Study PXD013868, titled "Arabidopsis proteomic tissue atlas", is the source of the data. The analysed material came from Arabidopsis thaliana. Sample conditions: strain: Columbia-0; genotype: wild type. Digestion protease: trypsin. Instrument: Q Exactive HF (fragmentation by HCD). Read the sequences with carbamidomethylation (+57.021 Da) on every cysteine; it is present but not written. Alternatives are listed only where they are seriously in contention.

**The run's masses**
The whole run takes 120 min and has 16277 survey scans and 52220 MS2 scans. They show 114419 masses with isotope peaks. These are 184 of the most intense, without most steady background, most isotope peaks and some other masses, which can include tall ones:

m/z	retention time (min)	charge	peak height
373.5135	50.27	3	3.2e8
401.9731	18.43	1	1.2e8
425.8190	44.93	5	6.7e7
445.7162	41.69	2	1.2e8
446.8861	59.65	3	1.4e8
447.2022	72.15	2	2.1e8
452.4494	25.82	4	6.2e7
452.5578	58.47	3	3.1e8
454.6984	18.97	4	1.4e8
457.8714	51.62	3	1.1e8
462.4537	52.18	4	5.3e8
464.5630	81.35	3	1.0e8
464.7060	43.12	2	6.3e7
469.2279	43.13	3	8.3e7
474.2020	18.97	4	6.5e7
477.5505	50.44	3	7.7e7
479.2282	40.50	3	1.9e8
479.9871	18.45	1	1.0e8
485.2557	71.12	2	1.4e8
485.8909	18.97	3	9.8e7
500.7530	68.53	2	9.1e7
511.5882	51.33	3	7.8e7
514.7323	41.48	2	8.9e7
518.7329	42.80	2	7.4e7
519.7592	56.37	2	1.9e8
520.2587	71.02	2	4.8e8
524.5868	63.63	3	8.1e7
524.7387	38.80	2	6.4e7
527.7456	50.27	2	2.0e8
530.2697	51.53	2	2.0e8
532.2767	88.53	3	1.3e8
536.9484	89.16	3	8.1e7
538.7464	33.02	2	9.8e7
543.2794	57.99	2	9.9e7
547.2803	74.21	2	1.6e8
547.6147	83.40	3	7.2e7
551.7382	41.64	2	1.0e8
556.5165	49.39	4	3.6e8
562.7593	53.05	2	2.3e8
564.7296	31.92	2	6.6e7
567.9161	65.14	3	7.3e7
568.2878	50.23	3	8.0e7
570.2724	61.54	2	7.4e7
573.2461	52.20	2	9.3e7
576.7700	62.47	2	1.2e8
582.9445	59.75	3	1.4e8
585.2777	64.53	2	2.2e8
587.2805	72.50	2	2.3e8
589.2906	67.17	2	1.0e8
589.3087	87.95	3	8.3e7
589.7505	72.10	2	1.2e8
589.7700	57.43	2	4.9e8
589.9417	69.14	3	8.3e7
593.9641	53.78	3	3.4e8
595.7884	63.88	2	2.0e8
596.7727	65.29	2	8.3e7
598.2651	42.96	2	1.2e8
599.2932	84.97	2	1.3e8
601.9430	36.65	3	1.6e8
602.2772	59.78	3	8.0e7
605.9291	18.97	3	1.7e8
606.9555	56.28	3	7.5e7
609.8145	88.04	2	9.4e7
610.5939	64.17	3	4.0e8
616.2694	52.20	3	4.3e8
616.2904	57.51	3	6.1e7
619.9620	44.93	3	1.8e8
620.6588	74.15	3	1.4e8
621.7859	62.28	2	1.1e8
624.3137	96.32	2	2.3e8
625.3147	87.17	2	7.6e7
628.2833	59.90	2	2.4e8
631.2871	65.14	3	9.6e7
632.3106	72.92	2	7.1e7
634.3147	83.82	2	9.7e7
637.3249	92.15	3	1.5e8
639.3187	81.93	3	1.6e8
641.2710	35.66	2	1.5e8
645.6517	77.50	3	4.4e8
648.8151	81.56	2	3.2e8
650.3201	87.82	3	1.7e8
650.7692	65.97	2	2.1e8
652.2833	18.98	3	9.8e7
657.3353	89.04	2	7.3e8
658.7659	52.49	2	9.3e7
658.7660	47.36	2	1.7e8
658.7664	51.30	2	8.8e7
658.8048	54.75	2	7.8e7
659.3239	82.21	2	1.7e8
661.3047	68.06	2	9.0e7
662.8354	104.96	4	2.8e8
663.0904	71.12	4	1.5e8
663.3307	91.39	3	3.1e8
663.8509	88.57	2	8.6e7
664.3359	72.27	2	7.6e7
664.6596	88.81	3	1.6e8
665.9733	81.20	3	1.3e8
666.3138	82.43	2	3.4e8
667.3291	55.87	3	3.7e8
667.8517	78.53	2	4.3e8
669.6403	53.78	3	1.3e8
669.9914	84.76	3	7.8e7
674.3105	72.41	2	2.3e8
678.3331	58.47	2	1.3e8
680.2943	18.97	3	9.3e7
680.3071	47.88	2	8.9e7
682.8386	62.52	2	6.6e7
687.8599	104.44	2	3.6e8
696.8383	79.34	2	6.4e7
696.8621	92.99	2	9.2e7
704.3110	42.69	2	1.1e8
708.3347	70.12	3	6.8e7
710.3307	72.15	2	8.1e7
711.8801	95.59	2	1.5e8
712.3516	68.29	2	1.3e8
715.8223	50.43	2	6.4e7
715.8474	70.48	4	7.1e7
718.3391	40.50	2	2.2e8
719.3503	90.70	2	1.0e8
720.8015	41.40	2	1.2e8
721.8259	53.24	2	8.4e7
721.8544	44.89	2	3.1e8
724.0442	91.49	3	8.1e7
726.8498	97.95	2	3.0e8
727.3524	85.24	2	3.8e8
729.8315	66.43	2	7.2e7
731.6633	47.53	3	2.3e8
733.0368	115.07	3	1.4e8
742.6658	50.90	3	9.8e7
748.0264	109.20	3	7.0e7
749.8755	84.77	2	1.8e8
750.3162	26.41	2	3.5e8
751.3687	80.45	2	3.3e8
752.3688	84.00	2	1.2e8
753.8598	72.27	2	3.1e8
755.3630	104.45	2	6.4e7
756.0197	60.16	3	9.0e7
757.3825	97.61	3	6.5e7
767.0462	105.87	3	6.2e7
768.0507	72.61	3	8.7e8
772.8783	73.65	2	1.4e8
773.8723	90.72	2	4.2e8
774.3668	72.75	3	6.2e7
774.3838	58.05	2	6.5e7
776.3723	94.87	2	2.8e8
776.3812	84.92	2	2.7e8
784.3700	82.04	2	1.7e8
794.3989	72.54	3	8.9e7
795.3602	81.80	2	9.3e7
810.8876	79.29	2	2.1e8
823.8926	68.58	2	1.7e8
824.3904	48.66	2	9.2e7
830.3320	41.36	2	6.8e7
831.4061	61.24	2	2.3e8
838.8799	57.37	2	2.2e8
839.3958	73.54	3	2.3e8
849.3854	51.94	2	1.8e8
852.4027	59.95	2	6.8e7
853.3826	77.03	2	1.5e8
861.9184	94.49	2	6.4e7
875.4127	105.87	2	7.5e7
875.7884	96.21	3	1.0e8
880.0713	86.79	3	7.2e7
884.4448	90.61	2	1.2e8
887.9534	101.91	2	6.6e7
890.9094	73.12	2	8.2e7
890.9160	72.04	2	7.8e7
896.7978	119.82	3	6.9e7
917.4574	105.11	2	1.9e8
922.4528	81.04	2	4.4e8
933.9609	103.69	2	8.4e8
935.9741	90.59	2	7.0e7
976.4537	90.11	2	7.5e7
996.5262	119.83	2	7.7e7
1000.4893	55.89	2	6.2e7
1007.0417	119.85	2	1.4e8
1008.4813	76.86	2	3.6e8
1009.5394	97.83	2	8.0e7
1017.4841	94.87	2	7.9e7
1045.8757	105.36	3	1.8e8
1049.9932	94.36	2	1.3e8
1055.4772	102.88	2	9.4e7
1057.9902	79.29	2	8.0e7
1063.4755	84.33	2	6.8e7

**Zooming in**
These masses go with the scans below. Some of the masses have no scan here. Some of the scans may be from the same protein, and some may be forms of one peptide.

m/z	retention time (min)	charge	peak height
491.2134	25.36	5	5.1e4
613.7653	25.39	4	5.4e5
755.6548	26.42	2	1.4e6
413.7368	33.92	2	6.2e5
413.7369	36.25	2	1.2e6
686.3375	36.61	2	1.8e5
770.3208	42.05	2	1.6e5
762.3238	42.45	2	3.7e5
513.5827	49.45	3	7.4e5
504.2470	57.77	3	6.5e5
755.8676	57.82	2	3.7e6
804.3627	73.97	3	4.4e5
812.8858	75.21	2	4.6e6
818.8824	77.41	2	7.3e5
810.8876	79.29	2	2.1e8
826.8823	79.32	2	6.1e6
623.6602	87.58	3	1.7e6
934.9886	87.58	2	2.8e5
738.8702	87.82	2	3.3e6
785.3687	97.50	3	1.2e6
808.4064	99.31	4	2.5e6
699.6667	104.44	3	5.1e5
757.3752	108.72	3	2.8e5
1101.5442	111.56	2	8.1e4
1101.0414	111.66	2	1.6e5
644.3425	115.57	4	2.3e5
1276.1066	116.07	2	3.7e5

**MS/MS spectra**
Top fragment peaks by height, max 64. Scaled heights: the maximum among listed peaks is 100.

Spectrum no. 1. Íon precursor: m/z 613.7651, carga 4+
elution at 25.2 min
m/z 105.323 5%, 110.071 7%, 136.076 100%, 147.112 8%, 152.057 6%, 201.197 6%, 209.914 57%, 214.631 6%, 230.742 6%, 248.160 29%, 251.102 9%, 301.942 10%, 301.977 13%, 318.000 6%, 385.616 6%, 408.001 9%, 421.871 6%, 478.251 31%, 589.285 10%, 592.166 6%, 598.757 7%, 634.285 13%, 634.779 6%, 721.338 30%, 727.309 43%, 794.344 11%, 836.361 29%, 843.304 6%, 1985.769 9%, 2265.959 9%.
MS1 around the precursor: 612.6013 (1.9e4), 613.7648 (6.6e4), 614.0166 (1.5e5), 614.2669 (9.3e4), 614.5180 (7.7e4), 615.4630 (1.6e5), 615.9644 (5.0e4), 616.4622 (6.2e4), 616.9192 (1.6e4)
Top candidate: RNYSGTDHHGAAADYDDQTETK 90%
Identified fragments:
* 110.07 = imm(H)
* 136.08 = imm(Y)
* 147.11 = y1
* 248.16 = y2
* 251.10 = internal-YS
* 478.25 = y4
* 589.29 = y5-NH3
* 598.76 = b11++
* 634.29 = b12++
* 721.34 = y6
* 727.31 = b14++
* 794.34 = b7
* 836.36 = y7

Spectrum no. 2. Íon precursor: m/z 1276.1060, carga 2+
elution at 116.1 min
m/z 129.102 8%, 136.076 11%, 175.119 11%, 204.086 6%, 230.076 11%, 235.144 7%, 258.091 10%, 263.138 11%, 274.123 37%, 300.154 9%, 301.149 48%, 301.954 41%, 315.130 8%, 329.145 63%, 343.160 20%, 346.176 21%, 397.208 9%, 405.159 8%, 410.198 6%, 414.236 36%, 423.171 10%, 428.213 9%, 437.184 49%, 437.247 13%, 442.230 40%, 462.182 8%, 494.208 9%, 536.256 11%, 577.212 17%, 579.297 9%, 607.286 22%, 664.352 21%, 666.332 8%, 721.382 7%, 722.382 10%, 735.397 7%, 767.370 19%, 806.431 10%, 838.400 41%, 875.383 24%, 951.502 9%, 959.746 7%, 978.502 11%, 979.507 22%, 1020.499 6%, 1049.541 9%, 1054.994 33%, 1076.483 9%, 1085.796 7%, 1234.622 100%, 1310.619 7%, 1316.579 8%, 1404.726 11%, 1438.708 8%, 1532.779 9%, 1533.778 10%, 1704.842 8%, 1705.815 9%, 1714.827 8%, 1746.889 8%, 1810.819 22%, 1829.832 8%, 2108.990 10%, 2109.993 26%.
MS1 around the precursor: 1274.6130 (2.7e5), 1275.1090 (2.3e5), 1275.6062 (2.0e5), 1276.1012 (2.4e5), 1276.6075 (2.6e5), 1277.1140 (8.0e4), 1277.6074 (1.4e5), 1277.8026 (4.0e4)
Top candidate: GGDVLPCFGN(+0.98)GAGLPWLATNDYVR picked at isotope +1 90%
Identified fragments:
* 136.08 = imm(Y)
* 175.12 = y1
* 230.08 = b3
* 301.15 = a4
* 329.15 = b4
* 405.16 = internal-PCF
* 414.24 = a5
* 437.25 = y3
* 442.23 = b5
* 462.18 = internal-PCFG
* 666.33 = y5
* 767.37 = y6
* 838.40 = y7
* 951.50 = y8
* 1054.99 = y19++
* 1234.62 = y10
* 1316.58 = b14
* 1404.73 = y12
* 1532.78 = y14
* 1533.78 = y14 M+1
* 1704.84 = y16
* 2108.99 = y19
* 2109.99 = y19 M+1

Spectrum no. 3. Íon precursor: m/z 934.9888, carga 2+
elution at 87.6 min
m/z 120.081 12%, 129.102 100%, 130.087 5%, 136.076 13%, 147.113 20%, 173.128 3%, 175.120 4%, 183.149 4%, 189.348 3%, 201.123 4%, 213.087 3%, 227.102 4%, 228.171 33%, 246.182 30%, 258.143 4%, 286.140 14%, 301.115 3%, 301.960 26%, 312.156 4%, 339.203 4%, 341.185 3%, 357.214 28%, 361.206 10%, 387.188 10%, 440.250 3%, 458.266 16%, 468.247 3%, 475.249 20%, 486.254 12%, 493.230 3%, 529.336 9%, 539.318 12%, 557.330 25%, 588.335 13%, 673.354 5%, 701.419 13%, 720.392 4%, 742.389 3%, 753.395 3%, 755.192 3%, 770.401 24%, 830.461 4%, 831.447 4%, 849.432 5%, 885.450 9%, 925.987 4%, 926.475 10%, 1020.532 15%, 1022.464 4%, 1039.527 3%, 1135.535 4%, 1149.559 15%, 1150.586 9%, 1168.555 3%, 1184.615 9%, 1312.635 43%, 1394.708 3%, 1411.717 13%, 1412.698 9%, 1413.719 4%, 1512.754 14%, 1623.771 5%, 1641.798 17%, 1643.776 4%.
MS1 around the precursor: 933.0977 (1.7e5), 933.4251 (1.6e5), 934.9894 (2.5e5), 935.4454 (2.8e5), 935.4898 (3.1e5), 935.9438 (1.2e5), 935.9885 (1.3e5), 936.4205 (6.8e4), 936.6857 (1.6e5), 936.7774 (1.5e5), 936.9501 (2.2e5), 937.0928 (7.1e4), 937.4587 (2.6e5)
Top candidate: VKETVYEW(+3.99)ELLNDVK 90%
Identified fragments:
* 129.10 = y1-H2O
* 130.09 = y1-NH3
* 136.08 = imm(Y)
* 147.11 = y1
* 173.13 = internal-TV-CO
* 201.12 = internal-TV
* 228.17 = b2
* 246.18 = y2
* 258.14 = internal-KE
* 339.20 = b3-H2O
* 357.21 = b3
* 361.21 = y3
* 440.25 = b4-H2O
* 458.27 = b4
* 475.25 = y4
* 493.23 = internal-ETVY
* 529.34 = a5
* 539.32 = b5-H2O
* 557.33 = b5
* 588.34 = y5
* 701.42 = y6
* 720.39 = b6
* 830.46 = y7
* 849.43 = b7
* 885.45 = y14++
* 925.99 = p-H2O++
* 926.48 = p-NH3++
* 1020.53 = y8
* 1149.56 = y9
* 1168.56 = b9
* 1312.64 = y10
* 1394.71 = b11
* 1411.72 = y11
* 1512.75 = y12
* 1623.77 = b13
* 1641.80 = y13

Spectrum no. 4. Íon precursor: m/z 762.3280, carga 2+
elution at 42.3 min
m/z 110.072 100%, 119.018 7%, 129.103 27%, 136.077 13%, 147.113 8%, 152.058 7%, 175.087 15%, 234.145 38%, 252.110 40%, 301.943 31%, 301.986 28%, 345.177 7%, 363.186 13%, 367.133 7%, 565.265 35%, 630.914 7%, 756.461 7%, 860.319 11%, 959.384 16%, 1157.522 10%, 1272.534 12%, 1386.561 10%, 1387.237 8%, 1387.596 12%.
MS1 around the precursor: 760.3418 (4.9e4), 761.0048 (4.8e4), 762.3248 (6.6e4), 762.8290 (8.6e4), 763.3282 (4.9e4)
Top candidate: HNDDSQYVW(+15.99)ESK 90%
Identified fragments:
* 110.07 = imm(H)
* 129.10 = y1-H2O
* 136.08 = imm(Y)
* 147.11 = y1
* 234.15 = y2
* 252.11 = b2
* 345.18 = y3-H2O
* 363.19 = y3
* 367.13 = b3
* 565.27 = y4
* 860.32 = b7
* 959.38 = b8
* 1157.52 = y9
* 1272.53 = y10
* 1386.56 = y11

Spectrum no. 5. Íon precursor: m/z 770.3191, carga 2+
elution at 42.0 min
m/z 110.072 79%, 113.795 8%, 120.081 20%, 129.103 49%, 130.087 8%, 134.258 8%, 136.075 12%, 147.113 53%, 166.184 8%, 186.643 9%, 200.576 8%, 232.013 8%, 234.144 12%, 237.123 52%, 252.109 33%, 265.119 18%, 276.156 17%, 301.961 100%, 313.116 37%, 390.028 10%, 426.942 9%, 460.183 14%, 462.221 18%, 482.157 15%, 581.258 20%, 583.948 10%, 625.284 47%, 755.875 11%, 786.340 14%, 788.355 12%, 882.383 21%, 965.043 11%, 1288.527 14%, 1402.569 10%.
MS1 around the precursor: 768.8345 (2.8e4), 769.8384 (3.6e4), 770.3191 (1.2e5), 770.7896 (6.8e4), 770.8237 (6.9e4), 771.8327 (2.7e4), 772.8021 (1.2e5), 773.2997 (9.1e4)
Against scan 4, the neutral mass is about 15.98 Da heavier. Shared peaks include scan 4's b2, y1 and y2. Shifted by that mass: that scan's y4 to 581.26, y10 to 1288.53, y11 to 1402.57.
Top candidate: HNDDSQYVW(+31.99)ESK 85%
Identified fragments:
* 110.07 = imm(H)
* 129.10 = y1-H2O
* 130.09 = y1-NH3
* 136.08 = imm(Y)
* 147.11 = y1
* 234.14 = y2
* 252.11 = b2
* 482.16 = b4
* 581.26 = y4
* 1288.53 = y10
* 1402.57 = y11

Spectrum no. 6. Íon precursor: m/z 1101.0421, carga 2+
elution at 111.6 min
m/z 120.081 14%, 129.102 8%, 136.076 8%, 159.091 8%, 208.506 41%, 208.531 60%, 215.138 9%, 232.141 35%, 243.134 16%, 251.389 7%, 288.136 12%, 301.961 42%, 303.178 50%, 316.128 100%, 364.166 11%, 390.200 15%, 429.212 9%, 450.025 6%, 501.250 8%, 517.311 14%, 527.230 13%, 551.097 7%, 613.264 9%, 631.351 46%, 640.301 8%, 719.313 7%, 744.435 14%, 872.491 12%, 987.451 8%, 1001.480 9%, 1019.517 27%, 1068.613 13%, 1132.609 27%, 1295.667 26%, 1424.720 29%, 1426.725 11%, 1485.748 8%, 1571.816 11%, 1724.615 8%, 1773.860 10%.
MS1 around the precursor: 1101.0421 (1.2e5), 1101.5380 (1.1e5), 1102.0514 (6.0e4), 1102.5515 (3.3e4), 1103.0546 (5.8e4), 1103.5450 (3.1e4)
Top candidate: WEISNFEYLM(+15.99)QLNTLAGR 99%
Identified fragments:
* 120.08 = imm(F)
* 136.08 = imm(Y)
* 159.09 = imm(W)
* 215.14 = internal-TL
* 232.14 = y2
* 243.13 = internal-EI
* 288.14 = a2
* 303.18 = y3
* 316.13 = b2
* 429.21 = b3
* 517.31 = y5
* 613.26 = b5-NH3
* 631.35 = y6
* 744.44 = y7
* 872.49 = y8
* 1019.52 = y9
* 1068.61 = y10-CH4SO
* 1132.61 = y10
* 1295.67 = y11
* 1424.72 = y12

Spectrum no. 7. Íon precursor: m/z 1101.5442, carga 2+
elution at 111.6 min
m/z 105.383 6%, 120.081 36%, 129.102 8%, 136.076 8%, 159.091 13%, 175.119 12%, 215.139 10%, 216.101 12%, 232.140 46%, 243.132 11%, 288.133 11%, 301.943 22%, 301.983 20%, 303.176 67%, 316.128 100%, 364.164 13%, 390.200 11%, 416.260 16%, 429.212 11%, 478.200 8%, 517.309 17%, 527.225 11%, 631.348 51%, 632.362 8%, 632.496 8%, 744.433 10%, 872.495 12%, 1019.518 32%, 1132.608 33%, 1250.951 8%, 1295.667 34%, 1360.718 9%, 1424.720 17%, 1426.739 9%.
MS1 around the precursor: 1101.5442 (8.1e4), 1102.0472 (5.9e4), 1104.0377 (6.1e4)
Top candidate: WEISNFEYLM(+15.99)QLNTLAGR picked at isotope +1 98%
Identified fragments:
* 120.08 = imm(F)
* 136.08 = imm(Y)
* 159.09 = imm(W)
* 175.12 = y1
* 215.14 = internal-TL
* 232.14 = y2
* 243.13 = internal-EI
* 288.13 = a2
* 303.18 = y3
* 316.13 = b2
* 416.26 = y4
* 429.21 = b3
* 517.31 = y5
* 631.35 = y6
* 744.43 = y7
* 872.50 = y8
* 1019.52 = y9
* 1132.61 = y10
* 1295.67 = y11
* 1360.72 = y12-CH4SO
* 1424.72 = y12

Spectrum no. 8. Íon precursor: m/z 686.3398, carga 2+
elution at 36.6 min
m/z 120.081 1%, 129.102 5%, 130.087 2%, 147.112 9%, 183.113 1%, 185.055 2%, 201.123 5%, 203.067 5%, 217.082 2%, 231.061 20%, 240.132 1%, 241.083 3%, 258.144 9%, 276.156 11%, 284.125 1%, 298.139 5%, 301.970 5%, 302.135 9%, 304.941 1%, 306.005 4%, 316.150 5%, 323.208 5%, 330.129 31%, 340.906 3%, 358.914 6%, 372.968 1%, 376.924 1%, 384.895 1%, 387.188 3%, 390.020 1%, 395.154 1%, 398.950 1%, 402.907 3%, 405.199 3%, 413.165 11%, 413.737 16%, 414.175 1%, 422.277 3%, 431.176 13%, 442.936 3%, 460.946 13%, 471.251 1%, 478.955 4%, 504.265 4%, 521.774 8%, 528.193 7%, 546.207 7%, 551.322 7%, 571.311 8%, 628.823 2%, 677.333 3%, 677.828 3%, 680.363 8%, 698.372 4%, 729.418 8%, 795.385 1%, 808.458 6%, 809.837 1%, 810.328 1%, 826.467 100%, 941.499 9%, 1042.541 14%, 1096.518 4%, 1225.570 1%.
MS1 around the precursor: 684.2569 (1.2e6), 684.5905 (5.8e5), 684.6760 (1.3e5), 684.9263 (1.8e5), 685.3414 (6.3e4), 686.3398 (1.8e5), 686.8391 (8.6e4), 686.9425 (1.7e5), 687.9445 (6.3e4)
Top candidate: DDVTDPPKVEEK 99%
Identified fragments:
* 129.10 = y1-H2O
* 130.09 = y1-NH3
* 147.11 = y1
* 183.11 = internal-VT-H2O
* 201.12 = internal-VT
* 203.07 = a2
* 217.08 = internal-TD
* 231.06 = b2
* 258.14 = y2-H2O
* 276.16 = y2
* 298.14 = internal-DVT-H2O
* 302.14 = a3
* 316.15 = internal-DVT
* 323.21 = internal-PPK
* 330.13 = b3
* 387.19 = y3-H2O
* 405.20 = y3
* 413.17 = b4-H2O
* 413.74 = y7++
* 422.28 = internal-PPKV
* 431.18 = b4
* 471.25 = y8++
* 504.27 = y4
* 521.77 = y9++
* 528.19 = b5-H2O
* 546.21 = b5
* 551.32 = internal-PPKVE
* 571.31 = y10++
* 628.82 = y11++
* 677.33 = p-H2O++
* 677.83 = p-NH3++
* 680.36 = internal-PPKVEE
* 729.42 = y6
* 808.46 = y7-H2O
* 826.47 = y7
* 941.50 = y8
* 1042.54 = y9
* 1096.52 = b10
* 1225.57 = b11

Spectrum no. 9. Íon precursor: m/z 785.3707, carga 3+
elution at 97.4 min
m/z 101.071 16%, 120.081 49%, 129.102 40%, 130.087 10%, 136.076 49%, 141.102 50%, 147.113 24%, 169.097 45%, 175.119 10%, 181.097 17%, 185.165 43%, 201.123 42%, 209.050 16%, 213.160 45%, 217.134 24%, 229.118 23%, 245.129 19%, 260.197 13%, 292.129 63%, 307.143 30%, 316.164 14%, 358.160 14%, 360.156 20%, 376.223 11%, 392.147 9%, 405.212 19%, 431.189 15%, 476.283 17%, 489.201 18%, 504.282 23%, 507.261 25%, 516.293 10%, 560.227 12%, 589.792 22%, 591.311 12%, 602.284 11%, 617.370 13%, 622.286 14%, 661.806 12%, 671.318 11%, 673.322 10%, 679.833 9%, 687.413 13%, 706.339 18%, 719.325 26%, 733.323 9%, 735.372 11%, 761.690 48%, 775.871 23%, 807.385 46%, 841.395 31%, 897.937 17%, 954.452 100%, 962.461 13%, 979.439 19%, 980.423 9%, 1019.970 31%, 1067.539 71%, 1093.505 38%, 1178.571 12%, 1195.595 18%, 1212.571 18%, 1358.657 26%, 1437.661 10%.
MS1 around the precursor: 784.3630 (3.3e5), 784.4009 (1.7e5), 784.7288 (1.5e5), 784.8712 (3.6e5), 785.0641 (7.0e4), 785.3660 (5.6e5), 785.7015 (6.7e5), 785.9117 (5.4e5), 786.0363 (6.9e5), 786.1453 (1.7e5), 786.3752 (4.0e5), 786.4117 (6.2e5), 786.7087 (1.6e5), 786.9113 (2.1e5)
Top candidate: APFDELMISGDAKDEIDSLCK 99%
Identified fragments:
* 120.08 = imm(F)
* 129.10 = y1-H2O
* 130.09 = y1-NH3
* 141.10 = a2
* 147.11 = y1
* 169.10 = b2
* 245.13 = y4-H2O++
* 307.14 = y2
* 316.16 = b3
* 358.16 = internal-DEL
* 360.16 = internal-PFD
* 392.15 = internal-FDE
* 431.19 = b4
* 489.20 = internal-PFDE
* 507.26 = y4
* 560.23 = b5
* 589.79 = y10++
* 602.28 = internal-PFDEL
* 622.29 = y5
* 673.32 = b6
* 719.33 = y13++
* 733.32 = internal-PFDELM
* 735.37 = y6
* 761.69 = y20+++
* 775.87 = y14++
* 841.40 = y15++
* 897.94 = y16++
* 962.46 = y17++
* 979.44 = y8
* 1019.97 = y18++
* 1093.51 = y19++
* 1178.57 = y10
* 1437.66 = y13

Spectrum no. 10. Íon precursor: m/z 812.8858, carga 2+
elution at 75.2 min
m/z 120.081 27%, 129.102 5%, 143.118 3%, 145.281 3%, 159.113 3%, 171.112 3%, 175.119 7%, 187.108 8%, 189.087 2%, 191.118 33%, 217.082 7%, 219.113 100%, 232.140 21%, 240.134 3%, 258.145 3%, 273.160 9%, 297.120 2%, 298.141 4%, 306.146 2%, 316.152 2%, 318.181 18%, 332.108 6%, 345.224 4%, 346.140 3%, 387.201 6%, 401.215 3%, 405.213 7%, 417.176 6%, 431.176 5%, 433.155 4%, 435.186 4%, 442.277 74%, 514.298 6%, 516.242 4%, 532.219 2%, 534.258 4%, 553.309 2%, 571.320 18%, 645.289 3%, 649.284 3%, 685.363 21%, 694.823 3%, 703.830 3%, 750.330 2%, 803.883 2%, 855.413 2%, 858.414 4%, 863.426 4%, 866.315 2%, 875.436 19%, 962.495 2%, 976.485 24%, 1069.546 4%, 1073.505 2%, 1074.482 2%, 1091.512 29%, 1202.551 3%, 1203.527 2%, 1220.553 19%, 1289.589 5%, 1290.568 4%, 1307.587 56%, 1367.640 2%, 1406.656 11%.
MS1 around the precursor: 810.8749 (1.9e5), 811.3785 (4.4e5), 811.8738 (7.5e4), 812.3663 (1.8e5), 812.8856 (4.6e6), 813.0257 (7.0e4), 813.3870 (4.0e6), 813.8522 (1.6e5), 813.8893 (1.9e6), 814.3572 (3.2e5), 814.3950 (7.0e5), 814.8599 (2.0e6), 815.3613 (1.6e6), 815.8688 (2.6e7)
Top candidate: FAVSEDTW(+3.99)NEPLGR 90%
Identified fragments:
* 120.08 = imm(F)
* 143.12 = internal-AV-CO
* 159.11 = internal-VS-CO
* 171.11 = internal-AV
* 175.12 = y1
* 187.11 = internal-VS
* 189.09 = internal-SE-CO
* 191.12 = a2
* 217.08 = internal-SE
* 219.11 = b2
* 232.14 = y2
* 240.13 = internal-AVS-H2O
* 258.15 = internal-AVS
* 298.14 = internal-VSE-H2O
* 316.15 = internal-VSE
* 318.18 = b3
* 332.11 = internal-SED
* 345.22 = y3
* 387.20 = b4-H2O
* 405.21 = b4
* 431.18 = internal-VSED
* 433.16 = internal-SEDT
* 442.28 = y4
* 516.24 = b5-H2O
* 534.26 = b5
* 553.31 = y5-H2O
* 571.32 = y5
* 645.29 = y11-H2O++
* 649.28 = b6
* 685.36 = y6
* 694.82 = y12-H2O++
* 703.83 = y12++
* 750.33 = b7
* 803.88 = p-H2O++
* 858.41 = y7-NH3
* 875.44 = y7
* 976.49 = y8
* 1073.51 = y9-H2O
* 1074.48 = y9-NH3
* 1091.51 = y9
* 1202.55 = y10-H2O
* 1203.53 = y10-NH3
* 1220.55 = y10
* 1290.57 = y11-NH3
* 1307.59 = y11
* 1406.66 = y12

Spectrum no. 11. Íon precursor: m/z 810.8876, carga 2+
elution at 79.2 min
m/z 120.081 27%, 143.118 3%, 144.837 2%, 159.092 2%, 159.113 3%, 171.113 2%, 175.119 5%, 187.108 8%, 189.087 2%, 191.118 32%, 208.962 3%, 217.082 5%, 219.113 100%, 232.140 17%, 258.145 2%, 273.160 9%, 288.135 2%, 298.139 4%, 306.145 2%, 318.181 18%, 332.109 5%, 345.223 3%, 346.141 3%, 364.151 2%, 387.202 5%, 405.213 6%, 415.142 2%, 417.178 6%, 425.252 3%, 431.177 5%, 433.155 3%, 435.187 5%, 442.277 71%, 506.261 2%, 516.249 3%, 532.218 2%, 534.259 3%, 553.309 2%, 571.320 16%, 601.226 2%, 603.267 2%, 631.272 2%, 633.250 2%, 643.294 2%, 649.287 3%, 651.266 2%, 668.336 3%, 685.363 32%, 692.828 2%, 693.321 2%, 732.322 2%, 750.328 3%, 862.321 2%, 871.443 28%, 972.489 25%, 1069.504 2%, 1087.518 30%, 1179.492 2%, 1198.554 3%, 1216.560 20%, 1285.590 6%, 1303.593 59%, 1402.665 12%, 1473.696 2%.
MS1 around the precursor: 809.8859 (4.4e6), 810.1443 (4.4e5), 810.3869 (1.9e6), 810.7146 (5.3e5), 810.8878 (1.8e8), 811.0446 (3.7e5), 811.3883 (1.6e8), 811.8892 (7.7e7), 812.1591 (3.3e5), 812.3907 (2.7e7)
Relative to scan 10, the neutral mass is about 4.00 Da lighter. Recurring here: scan 10's b6, b7, y1, y2, y3, y4, y5 and y6. Moved by the same mass: that scan's y7 to 871.44, y8 to 972.49, y9 to 1087.52, y10 to 1216.56, y11 to 1303.59.
Top candidate: FAVSEDTWNEPLGR 99%
Identified fragments:
* 120.08 = imm(F)
* 143.12 = internal-AV-CO
* 159.09 = imm(W)
* 159.11 = internal-VS-CO
* 171.11 = internal-AV
* 175.12 = y1
* 187.11 = internal-VS
* 189.09 = internal-SE-CO
* 191.12 = a2
* 217.08 = internal-SE
* 219.11 = b2
* 232.14 = y2
* 258.15 = internal-AVS
* 288.14 = internal-TW
* 318.18 = b3
* 332.11 = internal-SED
* 345.22 = y3
* 387.20 = b4-H2O
* 405.21 = b4
* 425.25 = y4-NH3
* 431.18 = internal-VSED
* 433.16 = internal-SEDT
* 442.28 = y4
* 506.26 = a5
* 516.25 = b5-H2O
* 534.26 = b5
* 553.31 = y5-H2O
* 571.32 = y5
* 631.27 = b6-H2O
* 643.29 = y11-H2O++
* 649.29 = b6
* 668.34 = y6-NH3
* 685.36 = y6
* 692.83 = y12-H2O++
* 693.32 = y12-NH3++
* 732.32 = b7-H2O
* 750.33 = b7
* 871.44 = y7
* 972.49 = y8
* 1069.50 = y9-H2O
* 1087.52 = y9
* 1179.49 = b10
* 1198.55 = y10-H2O
* 1216.56 = y10
* 1285.59 = y11-H2O
* 1303.59 = y11
* 1402.67 = y12
* 1473.70 = y13

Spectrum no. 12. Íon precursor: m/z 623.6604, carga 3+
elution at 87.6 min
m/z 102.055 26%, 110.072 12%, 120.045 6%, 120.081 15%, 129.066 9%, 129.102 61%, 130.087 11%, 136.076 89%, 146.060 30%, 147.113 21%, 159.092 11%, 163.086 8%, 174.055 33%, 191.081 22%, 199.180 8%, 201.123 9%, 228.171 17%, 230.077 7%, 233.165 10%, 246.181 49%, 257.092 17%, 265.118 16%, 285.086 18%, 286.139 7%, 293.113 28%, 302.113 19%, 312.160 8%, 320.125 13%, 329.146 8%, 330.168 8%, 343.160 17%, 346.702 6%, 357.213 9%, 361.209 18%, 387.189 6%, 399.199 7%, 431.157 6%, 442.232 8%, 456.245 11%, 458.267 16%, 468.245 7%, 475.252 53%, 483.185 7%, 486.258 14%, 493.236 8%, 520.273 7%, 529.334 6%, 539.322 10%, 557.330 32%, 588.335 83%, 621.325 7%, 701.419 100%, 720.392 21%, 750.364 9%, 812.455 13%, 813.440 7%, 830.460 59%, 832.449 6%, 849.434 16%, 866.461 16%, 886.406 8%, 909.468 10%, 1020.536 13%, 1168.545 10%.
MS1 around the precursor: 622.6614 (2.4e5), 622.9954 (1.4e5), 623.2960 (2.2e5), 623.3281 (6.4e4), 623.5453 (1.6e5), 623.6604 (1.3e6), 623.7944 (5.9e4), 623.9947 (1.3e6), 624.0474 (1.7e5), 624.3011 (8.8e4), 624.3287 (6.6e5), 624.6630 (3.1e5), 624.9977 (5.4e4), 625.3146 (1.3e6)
The same neutral mass as scan 3, in a different charge state and at about the same time. The peaks in common include scan 3's y1, y2, y3, y4, y5, y6, y7 and y8.
Top candidate: VKETVYEW(+3.99)ELLNDVK 90%
Identified fragments:
* 102.06 = imm(E)
* 129.10 = y1-H2O
* 130.09 = y1-NH3
* 136.08 = imm(Y)
* 147.11 = y1
* 159.09 = imm(W)
* 201.12 = internal-TV
* 228.17 = b2
* 230.08 = internal-ND
* 246.18 = y2
* 265.12 = internal-YE-CO
* 293.11 = internal-YE
* 302.11 = internal-EW(+3.99)-H2O
* 320.13 = internal-EW(+3.99)
* 329.15 = internal-NDV
* 330.17 = internal-ETV
* 343.16 = internal-LND
* 357.21 = b3
* 361.21 = y3
* 442.23 = internal-LNDV
* 456.25 = internal-LLND
* 475.25 = y4
* 483.19 = internal-YEW(+3.99)
* 529.33 = a5
* 539.32 = b5-H2O
* 557.33 = b5
* 588.34 = y5
* 701.42 = y6
* 720.39 = b6
* 812.46 = y7-H2O
* 813.44 = y7-NH3
* 830.46 = y7
* 849.43 = b7
* 1020.54 = y8
* 1168.55 = b9

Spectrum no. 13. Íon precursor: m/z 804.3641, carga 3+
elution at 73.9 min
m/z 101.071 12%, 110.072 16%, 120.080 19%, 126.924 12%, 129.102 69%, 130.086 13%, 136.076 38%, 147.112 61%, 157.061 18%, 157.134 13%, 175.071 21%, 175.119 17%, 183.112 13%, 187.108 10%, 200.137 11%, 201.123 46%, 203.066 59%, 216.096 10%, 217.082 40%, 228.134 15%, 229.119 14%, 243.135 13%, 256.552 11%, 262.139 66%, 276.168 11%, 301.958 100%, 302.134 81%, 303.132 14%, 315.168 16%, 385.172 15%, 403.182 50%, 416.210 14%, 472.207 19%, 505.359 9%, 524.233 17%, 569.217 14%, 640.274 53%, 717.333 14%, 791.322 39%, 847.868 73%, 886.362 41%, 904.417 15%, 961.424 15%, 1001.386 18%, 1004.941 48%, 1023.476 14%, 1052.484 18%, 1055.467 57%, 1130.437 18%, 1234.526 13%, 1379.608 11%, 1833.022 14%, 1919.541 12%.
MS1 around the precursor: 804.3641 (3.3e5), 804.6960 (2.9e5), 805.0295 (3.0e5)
Top candidate: SDVTSNILGSGLHEN(+0.98)GGTM(+15.99)FDDK 99%
Identified fragments:
* 110.07 = imm(H)
* 120.08 = imm(F)
* 129.10 = y1-H2O
* 130.09 = y1-NH3
* 147.11 = y1
* 175.07 = a2
* 183.11 = internal-VT-H2O
* 200.14 = internal-NI-CO
* 201.12 = internal-VT
* 203.07 = b2
* 216.10 = internal-GGT
* 228.13 = internal-NI
* 262.14 = y2
* 302.13 = b3
* 315.17 = internal-SNI
* 385.17 = b4-H2O
* 403.18 = b4
* 416.21 = internal-TSNI
* 472.21 = b5-H2O
* 524.23 = y4
* 717.33 = b7
* 791.32 = y15++
* 847.87 = y16++
* 886.36 = y8
* 904.42 = y17++
* 961.42 = y18++
* 1001.39 = y9
* 1004.94 = y19++
* 1023.48 = y20-CH4SO++
* 1055.47 = y20++
* 1130.44 = y10

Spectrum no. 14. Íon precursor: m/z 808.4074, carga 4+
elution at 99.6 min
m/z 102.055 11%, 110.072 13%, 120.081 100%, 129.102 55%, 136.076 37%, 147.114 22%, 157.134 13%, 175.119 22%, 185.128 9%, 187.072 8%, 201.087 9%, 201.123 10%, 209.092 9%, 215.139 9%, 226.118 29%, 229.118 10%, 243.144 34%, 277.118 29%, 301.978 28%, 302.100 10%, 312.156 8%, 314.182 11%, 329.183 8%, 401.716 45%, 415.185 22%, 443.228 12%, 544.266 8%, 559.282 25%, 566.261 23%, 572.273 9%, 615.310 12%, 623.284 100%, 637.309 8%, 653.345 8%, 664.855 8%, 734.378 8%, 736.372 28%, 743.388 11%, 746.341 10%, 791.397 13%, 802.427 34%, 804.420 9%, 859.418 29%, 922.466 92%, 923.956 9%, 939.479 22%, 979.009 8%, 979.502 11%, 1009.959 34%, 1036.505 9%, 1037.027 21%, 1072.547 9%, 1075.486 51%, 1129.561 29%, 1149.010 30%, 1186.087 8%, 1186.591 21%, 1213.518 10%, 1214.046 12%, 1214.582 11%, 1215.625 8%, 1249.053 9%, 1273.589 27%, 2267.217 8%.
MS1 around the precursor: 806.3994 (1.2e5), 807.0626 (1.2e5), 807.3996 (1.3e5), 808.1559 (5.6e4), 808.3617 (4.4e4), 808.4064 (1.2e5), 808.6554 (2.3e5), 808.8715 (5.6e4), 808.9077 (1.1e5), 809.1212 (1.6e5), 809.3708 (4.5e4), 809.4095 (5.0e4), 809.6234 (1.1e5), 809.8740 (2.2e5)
Top candidate: NKAEESSILDADIGGYTHLLYHPCLLSGR picked at isotope +1 99%
Identified fragments:
* 102.06 = imm(E)
* 110.07 = imm(H)
* 136.08 = imm(Y)
* 175.12 = y1
* 226.12 = b2-NH3
* 243.14 = b2
* 302.10 = internal-DAD
* 314.18 = b3
* 329.18 = internal-KAE
* 401.72 = y7++
* 415.19 = internal-LDAD
* 443.23 = b4
* 544.27 = b10++
* 572.27 = b5
* 615.31 = y16+++
* 637.31 = b12++
* 664.86 = y11++
* 746.34 = b7
* 802.43 = y7
* 859.42 = b8
* 922.47 = y16++
* 939.48 = y8
* 979.01 = y17++
* 979.50 = y17++ M+1
* 1036.51 = y18++
* 1129.56 = y20++
* 1186.09 = y21++
* 1186.59 = y21++ M+1
* 1214.58 = b22++
* 1215.63 = y10
* 1273.59 = b12

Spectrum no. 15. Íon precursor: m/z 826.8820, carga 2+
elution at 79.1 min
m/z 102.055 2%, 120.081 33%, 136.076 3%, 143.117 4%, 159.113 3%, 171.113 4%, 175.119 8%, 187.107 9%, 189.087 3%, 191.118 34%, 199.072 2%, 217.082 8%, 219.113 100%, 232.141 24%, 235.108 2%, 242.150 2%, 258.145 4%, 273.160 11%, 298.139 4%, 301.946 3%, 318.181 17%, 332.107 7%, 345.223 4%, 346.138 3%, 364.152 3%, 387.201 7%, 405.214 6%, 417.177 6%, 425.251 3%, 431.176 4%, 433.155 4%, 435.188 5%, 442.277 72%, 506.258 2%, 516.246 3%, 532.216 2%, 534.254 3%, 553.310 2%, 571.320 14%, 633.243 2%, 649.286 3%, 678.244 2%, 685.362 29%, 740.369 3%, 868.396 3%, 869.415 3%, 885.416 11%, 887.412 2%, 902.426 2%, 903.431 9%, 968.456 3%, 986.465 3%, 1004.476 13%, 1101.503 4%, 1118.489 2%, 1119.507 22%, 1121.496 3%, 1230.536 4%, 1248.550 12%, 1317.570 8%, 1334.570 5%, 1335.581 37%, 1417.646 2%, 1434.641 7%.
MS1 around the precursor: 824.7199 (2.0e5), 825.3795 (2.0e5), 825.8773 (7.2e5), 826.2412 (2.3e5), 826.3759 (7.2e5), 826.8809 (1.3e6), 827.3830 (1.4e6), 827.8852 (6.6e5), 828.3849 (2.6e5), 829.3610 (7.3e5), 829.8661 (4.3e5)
Against scan 11, this peptide measures about 31.99 Da heavier. Recurring here: scan 11's b5, b6, y1, y2, y3, y4, y5 and y6. Shifted by that mass: scan 11's y7 to 903.43, y8 to 1004.48, y9 to 1119.51, y10 to 1248.55, y11 to 1335.58.
Top candidate: FAVSEDTW(+31.99)NEPLGR 90%
Identified fragments:
* 102.06 = imm(E)
* 120.08 = imm(F)
* 143.12 = internal-AV-CO
* 159.11 = internal-VS-CO
* 171.11 = internal-AV
* 175.12 = y1
* 187.11 = internal-VS
* 189.09 = internal-SE-CO
* 191.12 = a2
* 199.07 = internal-SE-H2O
* 217.08 = internal-SE
* 219.11 = b2
* 232.14 = y2
* 258.15 = internal-AVS
* 318.18 = b3
* 332.11 = internal-SED
* 345.22 = y3
* 387.20 = b4-H2O
* 405.21 = b4
* 425.25 = y4-NH3
* 431.18 = internal-VSED
* 433.16 = internal-SEDT
* 442.28 = y4
* 506.26 = a5
* 516.25 = b5-H2O
* 534.25 = b5
* 553.31 = y5-H2O
* 571.32 = y5
* 649.29 = b6
* 685.36 = y6
* 885.42 = y7-H2O
* 903.43 = y7
* 986.47 = y8-H2O
* 1004.48 = y8
* 1101.50 = y9-H2O
* 1119.51 = y9
* 1230.54 = y10-H2O
* 1248.55 = y10
* 1317.57 = y11-H2O
* 1335.58 = y11
* 1434.64 = y12

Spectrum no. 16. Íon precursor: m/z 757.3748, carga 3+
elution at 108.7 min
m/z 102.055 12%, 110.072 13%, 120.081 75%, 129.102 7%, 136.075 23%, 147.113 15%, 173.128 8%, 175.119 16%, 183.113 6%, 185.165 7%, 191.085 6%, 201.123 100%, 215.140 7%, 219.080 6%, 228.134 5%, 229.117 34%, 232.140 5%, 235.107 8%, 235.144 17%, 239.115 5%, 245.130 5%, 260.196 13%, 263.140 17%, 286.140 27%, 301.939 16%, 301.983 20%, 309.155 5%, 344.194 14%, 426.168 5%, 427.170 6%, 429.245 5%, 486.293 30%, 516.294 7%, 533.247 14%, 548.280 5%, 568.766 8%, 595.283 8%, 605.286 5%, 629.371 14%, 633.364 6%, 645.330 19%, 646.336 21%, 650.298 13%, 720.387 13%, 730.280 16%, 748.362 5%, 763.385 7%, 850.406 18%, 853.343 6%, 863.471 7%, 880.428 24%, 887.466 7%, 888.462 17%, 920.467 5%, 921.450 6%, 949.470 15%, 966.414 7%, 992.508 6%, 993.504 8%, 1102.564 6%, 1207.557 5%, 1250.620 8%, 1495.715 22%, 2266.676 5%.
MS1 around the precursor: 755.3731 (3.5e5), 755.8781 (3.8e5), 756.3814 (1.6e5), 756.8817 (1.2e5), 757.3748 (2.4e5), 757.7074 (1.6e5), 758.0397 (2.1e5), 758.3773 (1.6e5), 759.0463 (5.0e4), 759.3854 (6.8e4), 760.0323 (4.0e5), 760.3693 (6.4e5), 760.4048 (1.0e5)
Top candidate: HDGVGEEELVAAIVSLCQSQK picked at isotope +1 99%
Identified fragments:
* 102.06 = imm(E)
* 110.07 = imm(H)
* 129.10 = y1-H2O
* 147.11 = y1
* 344.19 = y3-H2O
* 427.17 = b8++
* 533.25 = b10++
* 568.77 = b11++
* 595.28 = b12-H2O++
* 650.30 = y5
* 763.39 = y6
* 850.41 = y7
* 853.34 = b8
* 949.47 = y8
* 966.41 = b9
* 1207.56 = b12

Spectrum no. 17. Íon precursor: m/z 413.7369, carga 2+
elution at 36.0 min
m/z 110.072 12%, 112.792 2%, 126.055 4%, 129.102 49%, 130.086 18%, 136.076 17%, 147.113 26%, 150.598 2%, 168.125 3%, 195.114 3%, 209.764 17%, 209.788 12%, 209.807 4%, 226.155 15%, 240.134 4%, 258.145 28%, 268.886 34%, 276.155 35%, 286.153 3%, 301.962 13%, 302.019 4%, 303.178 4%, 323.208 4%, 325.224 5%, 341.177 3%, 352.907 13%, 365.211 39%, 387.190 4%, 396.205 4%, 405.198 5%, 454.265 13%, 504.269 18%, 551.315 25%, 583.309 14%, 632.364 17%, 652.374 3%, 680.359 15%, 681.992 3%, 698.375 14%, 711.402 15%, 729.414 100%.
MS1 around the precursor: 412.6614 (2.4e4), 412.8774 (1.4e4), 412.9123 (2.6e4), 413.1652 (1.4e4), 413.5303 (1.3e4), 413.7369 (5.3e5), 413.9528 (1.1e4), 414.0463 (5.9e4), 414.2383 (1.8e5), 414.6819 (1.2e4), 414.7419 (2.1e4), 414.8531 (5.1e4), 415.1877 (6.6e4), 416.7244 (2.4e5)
Compared with scan 8, this peptide measures about 545.21 Da lighter. Recurring here: scan 8's y1, y2, y3, y4 and y6. Moved by the same mass: scan 8's b10 to 551.32 (b5 here), b11 to 680.36 (b6 here).
Top candidate: PPKVEEK 99%
Identified fragments:
* 129.10 = y1-H2O
* 130.09 = y1-NH3
* 147.11 = y1
* 195.11 = b2
* 226.16 = internal-PK
* 258.15 = y2-H2O
* 276.16 = y2
* 323.21 = b3
* 325.22 = internal-PKV
* 365.21 = y6++
* 387.19 = y3-H2O
* 405.20 = y3
* 454.27 = internal-PKVE
* 504.27 = y4
* 551.32 = b5
* 583.31 = internal-PKVEE
* 632.36 = y5
* 680.36 = b6
* 711.40 = y6-H2O
* 729.41 = y6

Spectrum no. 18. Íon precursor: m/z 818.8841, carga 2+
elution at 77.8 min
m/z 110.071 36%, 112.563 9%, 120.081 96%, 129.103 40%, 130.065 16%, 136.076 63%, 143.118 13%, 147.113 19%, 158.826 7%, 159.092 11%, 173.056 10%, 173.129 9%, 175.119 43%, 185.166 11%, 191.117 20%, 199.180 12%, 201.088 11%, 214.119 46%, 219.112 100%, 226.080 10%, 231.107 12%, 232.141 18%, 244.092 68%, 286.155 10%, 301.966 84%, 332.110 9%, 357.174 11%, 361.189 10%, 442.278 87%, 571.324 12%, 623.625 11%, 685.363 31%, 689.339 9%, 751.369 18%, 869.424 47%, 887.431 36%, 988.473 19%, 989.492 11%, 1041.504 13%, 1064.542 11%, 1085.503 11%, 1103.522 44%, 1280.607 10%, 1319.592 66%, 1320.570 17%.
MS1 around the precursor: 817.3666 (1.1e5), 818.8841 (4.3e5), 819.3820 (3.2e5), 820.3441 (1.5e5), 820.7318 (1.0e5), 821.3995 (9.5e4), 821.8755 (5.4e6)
Relative to scan 11, the neutral mass is about 15.99 Da heavier. Shared peaks include that scan's b2, y1, y2, y4, y5 and y6. Shifted by that mass: that scan's y7 to 887.43, y8 to 988.47, y9 to 1103.52, y11 to 1319.59.
Top candidate: FAVSEDTW(+15.99)NEPLGR 90%
Identified fragments:
* 120.08 = imm(F)
* 159.09 = imm(W)
* 175.12 = y1
* 191.12 = a2
* 219.11 = b2
* 232.14 = y2
* 244.09 = internal-NE
* 332.11 = internal-SED
* 442.28 = y4
* 571.32 = y5
* 685.36 = y6
* 869.42 = y7-H2O
* 887.43 = y7
* 988.47 = y8
* 1085.50 = y9-H2O
* 1103.52 = y9
* 1319.59 = y11

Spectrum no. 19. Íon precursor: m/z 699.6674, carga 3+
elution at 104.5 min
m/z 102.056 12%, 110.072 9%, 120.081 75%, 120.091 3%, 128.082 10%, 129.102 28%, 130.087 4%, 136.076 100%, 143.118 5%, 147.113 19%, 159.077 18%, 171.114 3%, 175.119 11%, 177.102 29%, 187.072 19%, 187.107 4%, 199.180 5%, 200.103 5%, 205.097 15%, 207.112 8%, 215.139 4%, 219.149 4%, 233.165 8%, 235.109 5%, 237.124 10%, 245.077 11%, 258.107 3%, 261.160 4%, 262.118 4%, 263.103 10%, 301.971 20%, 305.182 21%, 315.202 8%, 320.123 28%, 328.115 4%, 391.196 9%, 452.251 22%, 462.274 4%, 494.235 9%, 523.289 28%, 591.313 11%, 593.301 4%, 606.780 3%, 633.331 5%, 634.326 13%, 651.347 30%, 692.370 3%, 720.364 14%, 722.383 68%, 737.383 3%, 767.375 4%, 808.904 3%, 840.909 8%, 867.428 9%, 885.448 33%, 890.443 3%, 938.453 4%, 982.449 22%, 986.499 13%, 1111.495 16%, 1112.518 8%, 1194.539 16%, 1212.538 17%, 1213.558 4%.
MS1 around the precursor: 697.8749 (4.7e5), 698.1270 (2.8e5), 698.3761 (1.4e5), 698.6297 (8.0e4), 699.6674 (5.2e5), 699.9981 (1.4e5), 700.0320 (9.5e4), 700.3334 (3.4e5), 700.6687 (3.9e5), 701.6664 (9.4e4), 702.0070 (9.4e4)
Top candidate: KSVFEEFDETYAQAFGTK 99%
Identified fragments:
* 102.06 = imm(E)
* 120.08 = imm(F)
* 129.10 = y1-H2O
* 130.09 = y1-NH3
* 136.08 = imm(Y)
* 147.11 = y1
* 159.08 = internal-GT
* 177.10 = internal-FG-CO
* 187.11 = internal-SV
* 200.10 = internal-AQ
* 205.10 = internal-FG
* 207.11 = internal-YA-CO
* 235.11 = internal-YA
* 245.08 = internal-DE
* 263.10 = internal-FD
* 305.18 = y3
* 315.20 = b3
* 452.25 = y4
* 462.27 = b4
* 523.29 = y5
* 591.31 = b5
* 606.78 = b10++
* 633.33 = y6-H2O
* 634.33 = y6-NH3
* 651.35 = y6
* 720.36 = b6
* 722.38 = y7
* 867.43 = b7
* 885.45 = y8
* 982.45 = b8
* 986.50 = y9
* 1111.50 = b9
* 1194.54 = b10-H2O
* 1212.54 = b10

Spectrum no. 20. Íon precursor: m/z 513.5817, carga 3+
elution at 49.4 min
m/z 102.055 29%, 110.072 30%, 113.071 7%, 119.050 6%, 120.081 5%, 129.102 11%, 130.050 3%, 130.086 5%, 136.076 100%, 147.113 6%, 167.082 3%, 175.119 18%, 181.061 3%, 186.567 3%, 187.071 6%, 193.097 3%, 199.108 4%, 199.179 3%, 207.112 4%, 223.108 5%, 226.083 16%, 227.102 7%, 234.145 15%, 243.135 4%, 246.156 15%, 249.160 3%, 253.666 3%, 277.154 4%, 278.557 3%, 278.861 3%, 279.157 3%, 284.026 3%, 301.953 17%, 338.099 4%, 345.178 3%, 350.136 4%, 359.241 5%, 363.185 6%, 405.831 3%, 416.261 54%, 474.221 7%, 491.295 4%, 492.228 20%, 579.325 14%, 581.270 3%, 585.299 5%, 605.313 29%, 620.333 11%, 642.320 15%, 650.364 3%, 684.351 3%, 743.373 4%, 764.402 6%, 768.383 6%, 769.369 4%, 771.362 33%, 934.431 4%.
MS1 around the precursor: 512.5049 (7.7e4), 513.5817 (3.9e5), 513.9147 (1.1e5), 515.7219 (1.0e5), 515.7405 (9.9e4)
Top candidate: LRDEAGEYLEESK 99%
Identified fragments:
* 102.06 = imm(E)
* 129.10 = y1-H2O
* 130.09 = y1-NH3
* 136.08 = imm(Y)
* 147.11 = y1
* 187.07 = internal-GE
* 234.15 = y2
* 243.14 = internal-LE
* 249.16 = internal-YL-CO
* 277.15 = internal-YL
* 345.18 = y3-H2O
* 350.14 = internal-GEY
* 363.19 = y3
* 474.22 = y4-H2O
* 492.23 = y4
* 585.30 = b5
* 605.31 = y5
* 642.32 = b6
* 743.37 = a7
* 768.38 = y6
* 771.36 = b7
* 934.43 = b8

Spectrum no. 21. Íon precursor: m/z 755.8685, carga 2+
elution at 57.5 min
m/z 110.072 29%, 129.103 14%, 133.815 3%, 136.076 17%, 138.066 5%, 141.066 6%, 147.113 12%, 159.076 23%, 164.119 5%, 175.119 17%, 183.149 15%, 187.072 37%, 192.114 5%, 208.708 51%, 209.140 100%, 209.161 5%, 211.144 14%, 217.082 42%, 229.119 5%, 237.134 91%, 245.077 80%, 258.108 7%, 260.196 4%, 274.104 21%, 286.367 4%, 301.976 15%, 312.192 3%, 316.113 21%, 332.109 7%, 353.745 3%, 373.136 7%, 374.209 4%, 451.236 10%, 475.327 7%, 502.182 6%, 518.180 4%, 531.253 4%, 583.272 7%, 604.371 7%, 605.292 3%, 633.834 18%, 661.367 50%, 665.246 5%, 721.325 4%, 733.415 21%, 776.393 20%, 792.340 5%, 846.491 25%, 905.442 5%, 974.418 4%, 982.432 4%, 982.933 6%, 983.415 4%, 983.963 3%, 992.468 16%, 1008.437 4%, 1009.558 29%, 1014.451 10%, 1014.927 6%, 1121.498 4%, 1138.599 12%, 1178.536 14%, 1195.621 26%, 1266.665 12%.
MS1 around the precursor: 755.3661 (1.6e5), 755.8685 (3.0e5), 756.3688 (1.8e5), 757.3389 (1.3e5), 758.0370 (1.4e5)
Top candidate: DEAGEYLEESKLK 99%
Identified fragments:
* 129.10 = y1-H2O
* 136.08 = imm(Y)
* 147.11 = y1
* 217.08 = a2
* 245.08 = b2
* 258.11 = internal-EAG
* 260.20 = y2
* 316.11 = b3
* 373.14 = b4
* 475.33 = y4
* 502.18 = b5
* 604.37 = y5
* 633.83 = y11++
* 665.25 = b6
* 733.42 = y6
* 846.49 = y7
* 1009.56 = y8
* 1138.60 = y9
* 1195.62 = y10
* 1266.67 = y11

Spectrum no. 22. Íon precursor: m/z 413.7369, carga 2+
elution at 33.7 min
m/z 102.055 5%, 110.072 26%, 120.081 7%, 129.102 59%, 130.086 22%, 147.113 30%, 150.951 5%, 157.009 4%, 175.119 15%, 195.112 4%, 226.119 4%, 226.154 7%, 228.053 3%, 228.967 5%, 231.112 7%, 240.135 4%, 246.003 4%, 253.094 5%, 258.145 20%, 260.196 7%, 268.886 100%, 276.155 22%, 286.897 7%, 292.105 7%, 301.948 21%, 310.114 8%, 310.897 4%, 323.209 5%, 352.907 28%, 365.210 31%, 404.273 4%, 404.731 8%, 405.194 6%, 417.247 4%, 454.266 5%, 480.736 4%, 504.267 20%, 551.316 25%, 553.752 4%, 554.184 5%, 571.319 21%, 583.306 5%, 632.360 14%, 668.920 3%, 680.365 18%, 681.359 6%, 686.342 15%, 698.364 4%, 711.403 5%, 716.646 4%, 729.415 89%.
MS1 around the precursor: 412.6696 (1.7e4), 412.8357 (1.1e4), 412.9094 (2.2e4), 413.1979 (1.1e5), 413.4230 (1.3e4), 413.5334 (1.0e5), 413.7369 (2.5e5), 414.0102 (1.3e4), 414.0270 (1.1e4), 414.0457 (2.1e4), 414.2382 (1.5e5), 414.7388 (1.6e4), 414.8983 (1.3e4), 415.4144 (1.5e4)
The same precursor as scan 17, but 2 min earlier. Shared peaks include scan 17's b6, y1, y2, y3, y4, y5, y6 and y6++.
Top candidate: PPKVEEK 99%
Identified fragments:
* 102.06 = imm(E)
* 129.10 = y1-H2O
* 130.09 = y1-NH3
* 147.11 = y1
* 195.11 = b2
* 226.15 = internal-PK
* 258.15 = y2-H2O
* 276.16 = y2
* 323.21 = b3
* 365.21 = y6++
* 404.27 = b4-H2O
* 404.73 = p-H2O++
* 405.19 = y3
* 454.27 = internal-PKVE
* 504.27 = y4
* 551.32 = b5
* 583.31 = internal-PKVEE
* 632.36 = y5
* 680.37 = b6
* 711.40 = y6-H2O
* 729.42 = y6

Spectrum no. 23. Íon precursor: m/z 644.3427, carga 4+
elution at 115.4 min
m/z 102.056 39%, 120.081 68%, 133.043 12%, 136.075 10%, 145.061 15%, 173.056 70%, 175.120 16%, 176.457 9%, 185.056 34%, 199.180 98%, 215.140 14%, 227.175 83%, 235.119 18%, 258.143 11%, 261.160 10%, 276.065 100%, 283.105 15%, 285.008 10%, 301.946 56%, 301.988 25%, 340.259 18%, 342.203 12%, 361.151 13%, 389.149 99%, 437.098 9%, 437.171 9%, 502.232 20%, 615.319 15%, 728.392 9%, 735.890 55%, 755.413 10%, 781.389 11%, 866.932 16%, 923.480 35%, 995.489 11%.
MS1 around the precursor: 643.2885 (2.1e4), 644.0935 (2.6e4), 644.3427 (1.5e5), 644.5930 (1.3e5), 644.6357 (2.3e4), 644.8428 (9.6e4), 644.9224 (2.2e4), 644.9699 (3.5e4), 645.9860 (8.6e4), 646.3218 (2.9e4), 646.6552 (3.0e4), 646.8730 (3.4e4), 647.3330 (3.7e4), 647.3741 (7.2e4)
Top candidate: CDLILLLFDPHKLDVSDEFKR picked at isotope +1 99%
Identified fragments:
* 102.06 = imm(E)
* 120.08 = imm(F)
* 133.04 = a1
* 175.12 = y1
* 199.18 = internal-LI-CO
* 227.18 = internal-LI
* 235.12 = internal-PH
* 261.16 = internal-LF
* 276.07 = b2
* 340.26 = internal-LIL
* 342.20 = internal-DLI
* 361.15 = a3
* 389.15 = b3
* 502.23 = b4
* 615.32 = b5
* 728.39 = b6
* 735.89 = y12++
* 781.39 = y6
* 866.93 = y14++
* 923.48 = y15++
* 995.49 = y8

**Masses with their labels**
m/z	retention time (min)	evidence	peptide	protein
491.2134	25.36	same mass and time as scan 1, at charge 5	RNYSGTDHHGAAADYDDQTETK	BCHC2
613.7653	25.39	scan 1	RNYSGTDHHGAAADYDDQTETK	BCHC2
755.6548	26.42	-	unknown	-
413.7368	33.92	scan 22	PPKVEEK	HSP90-7
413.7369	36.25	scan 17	PPKVEEK	HSP90-7
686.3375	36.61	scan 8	DDVTDPPKVEEK	HSP90-7
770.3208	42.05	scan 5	HNDDSQYVW(+31.99)ESK	HSP90-7
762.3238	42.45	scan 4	HNDDSQYVW(+15.99)ESK	HSP90-7
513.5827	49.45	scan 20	LRDEAGEYLEESK	HSP90-7
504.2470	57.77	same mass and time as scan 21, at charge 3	DEAGEYLEESKLK	HSP90-7
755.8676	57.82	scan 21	DEAGEYLEESKLK	HSP90-7
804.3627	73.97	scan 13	SDVTSNILGSGLHEN(+0.98)GGTM(+15.99)FDDK	BCHC2
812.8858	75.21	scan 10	FAVSEDTW(+3.99)NEPLGR	HSP90-7
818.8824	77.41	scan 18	FAVSEDTW(+15.99)NEPLGR	HSP90-7
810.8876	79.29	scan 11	FAVSEDTWNEPLGR	HSP90-7
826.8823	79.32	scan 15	FAVSEDTW(+31.99)NEPLGR	HSP90-7
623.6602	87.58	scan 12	VKETVYEW(+3.99)ELLNDVK	HSP90-7
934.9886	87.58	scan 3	VKETVYEW(+3.99)ELLNDVK	HSP90-7
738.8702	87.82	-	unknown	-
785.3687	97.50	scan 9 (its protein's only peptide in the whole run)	APFDELMISGDAKDEIDSLCK	PUB15 (rests on one peptide)
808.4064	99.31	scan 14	NKAEESSILDADIGGYTHLLYHPCLLSGR picked at isotope +1	BCHC2
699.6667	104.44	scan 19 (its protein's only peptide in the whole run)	KSVFEEFDETYAQAFGTK	PDP1 (rests on one peptide)
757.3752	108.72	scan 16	HDGVGEEELVAAIVSLCQSQK picked at isotope +1	BCHC2
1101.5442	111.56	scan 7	WEISNFEYLM(+15.99)QLNTLAGR picked at isotope +1	BCHC2 (or a close relative)
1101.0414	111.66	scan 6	WEISNFEYLM(+15.99)QLNTLAGR	BCHC2 (or a close relative)
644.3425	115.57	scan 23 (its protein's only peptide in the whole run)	CDLILLLFDPHKLDVSDEFKR picked at isotope +1	EHD1 (rests on one peptide)
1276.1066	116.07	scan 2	GGDVLPCFGN(+0.98)GAGLPWLATNDYVR picked at isotope +1	BCHC2

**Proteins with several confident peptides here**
- Scans 1, 2, 6, 7, 13, 14 and 16: 6 peptides of BEACH domain-containing protein C2 (BCHC2, F4IG73). These scans cover residues 588-640, 764-784, 1166-1188, 2037-2058 and 2293-2310 of its 3001 residues. 1 of the peptides could also come from a close relative.
- Scans 3, 4, 5, 8, 10, 11, 12, 15, 17, 18, 20, 21 and 22: 7 peptides of Endoplasmin homolog (HSP90-7, Q9STX5). These scans cover residues 35-46, 215-226, 231-244, 252-266 and 331-345 of its 823 residues.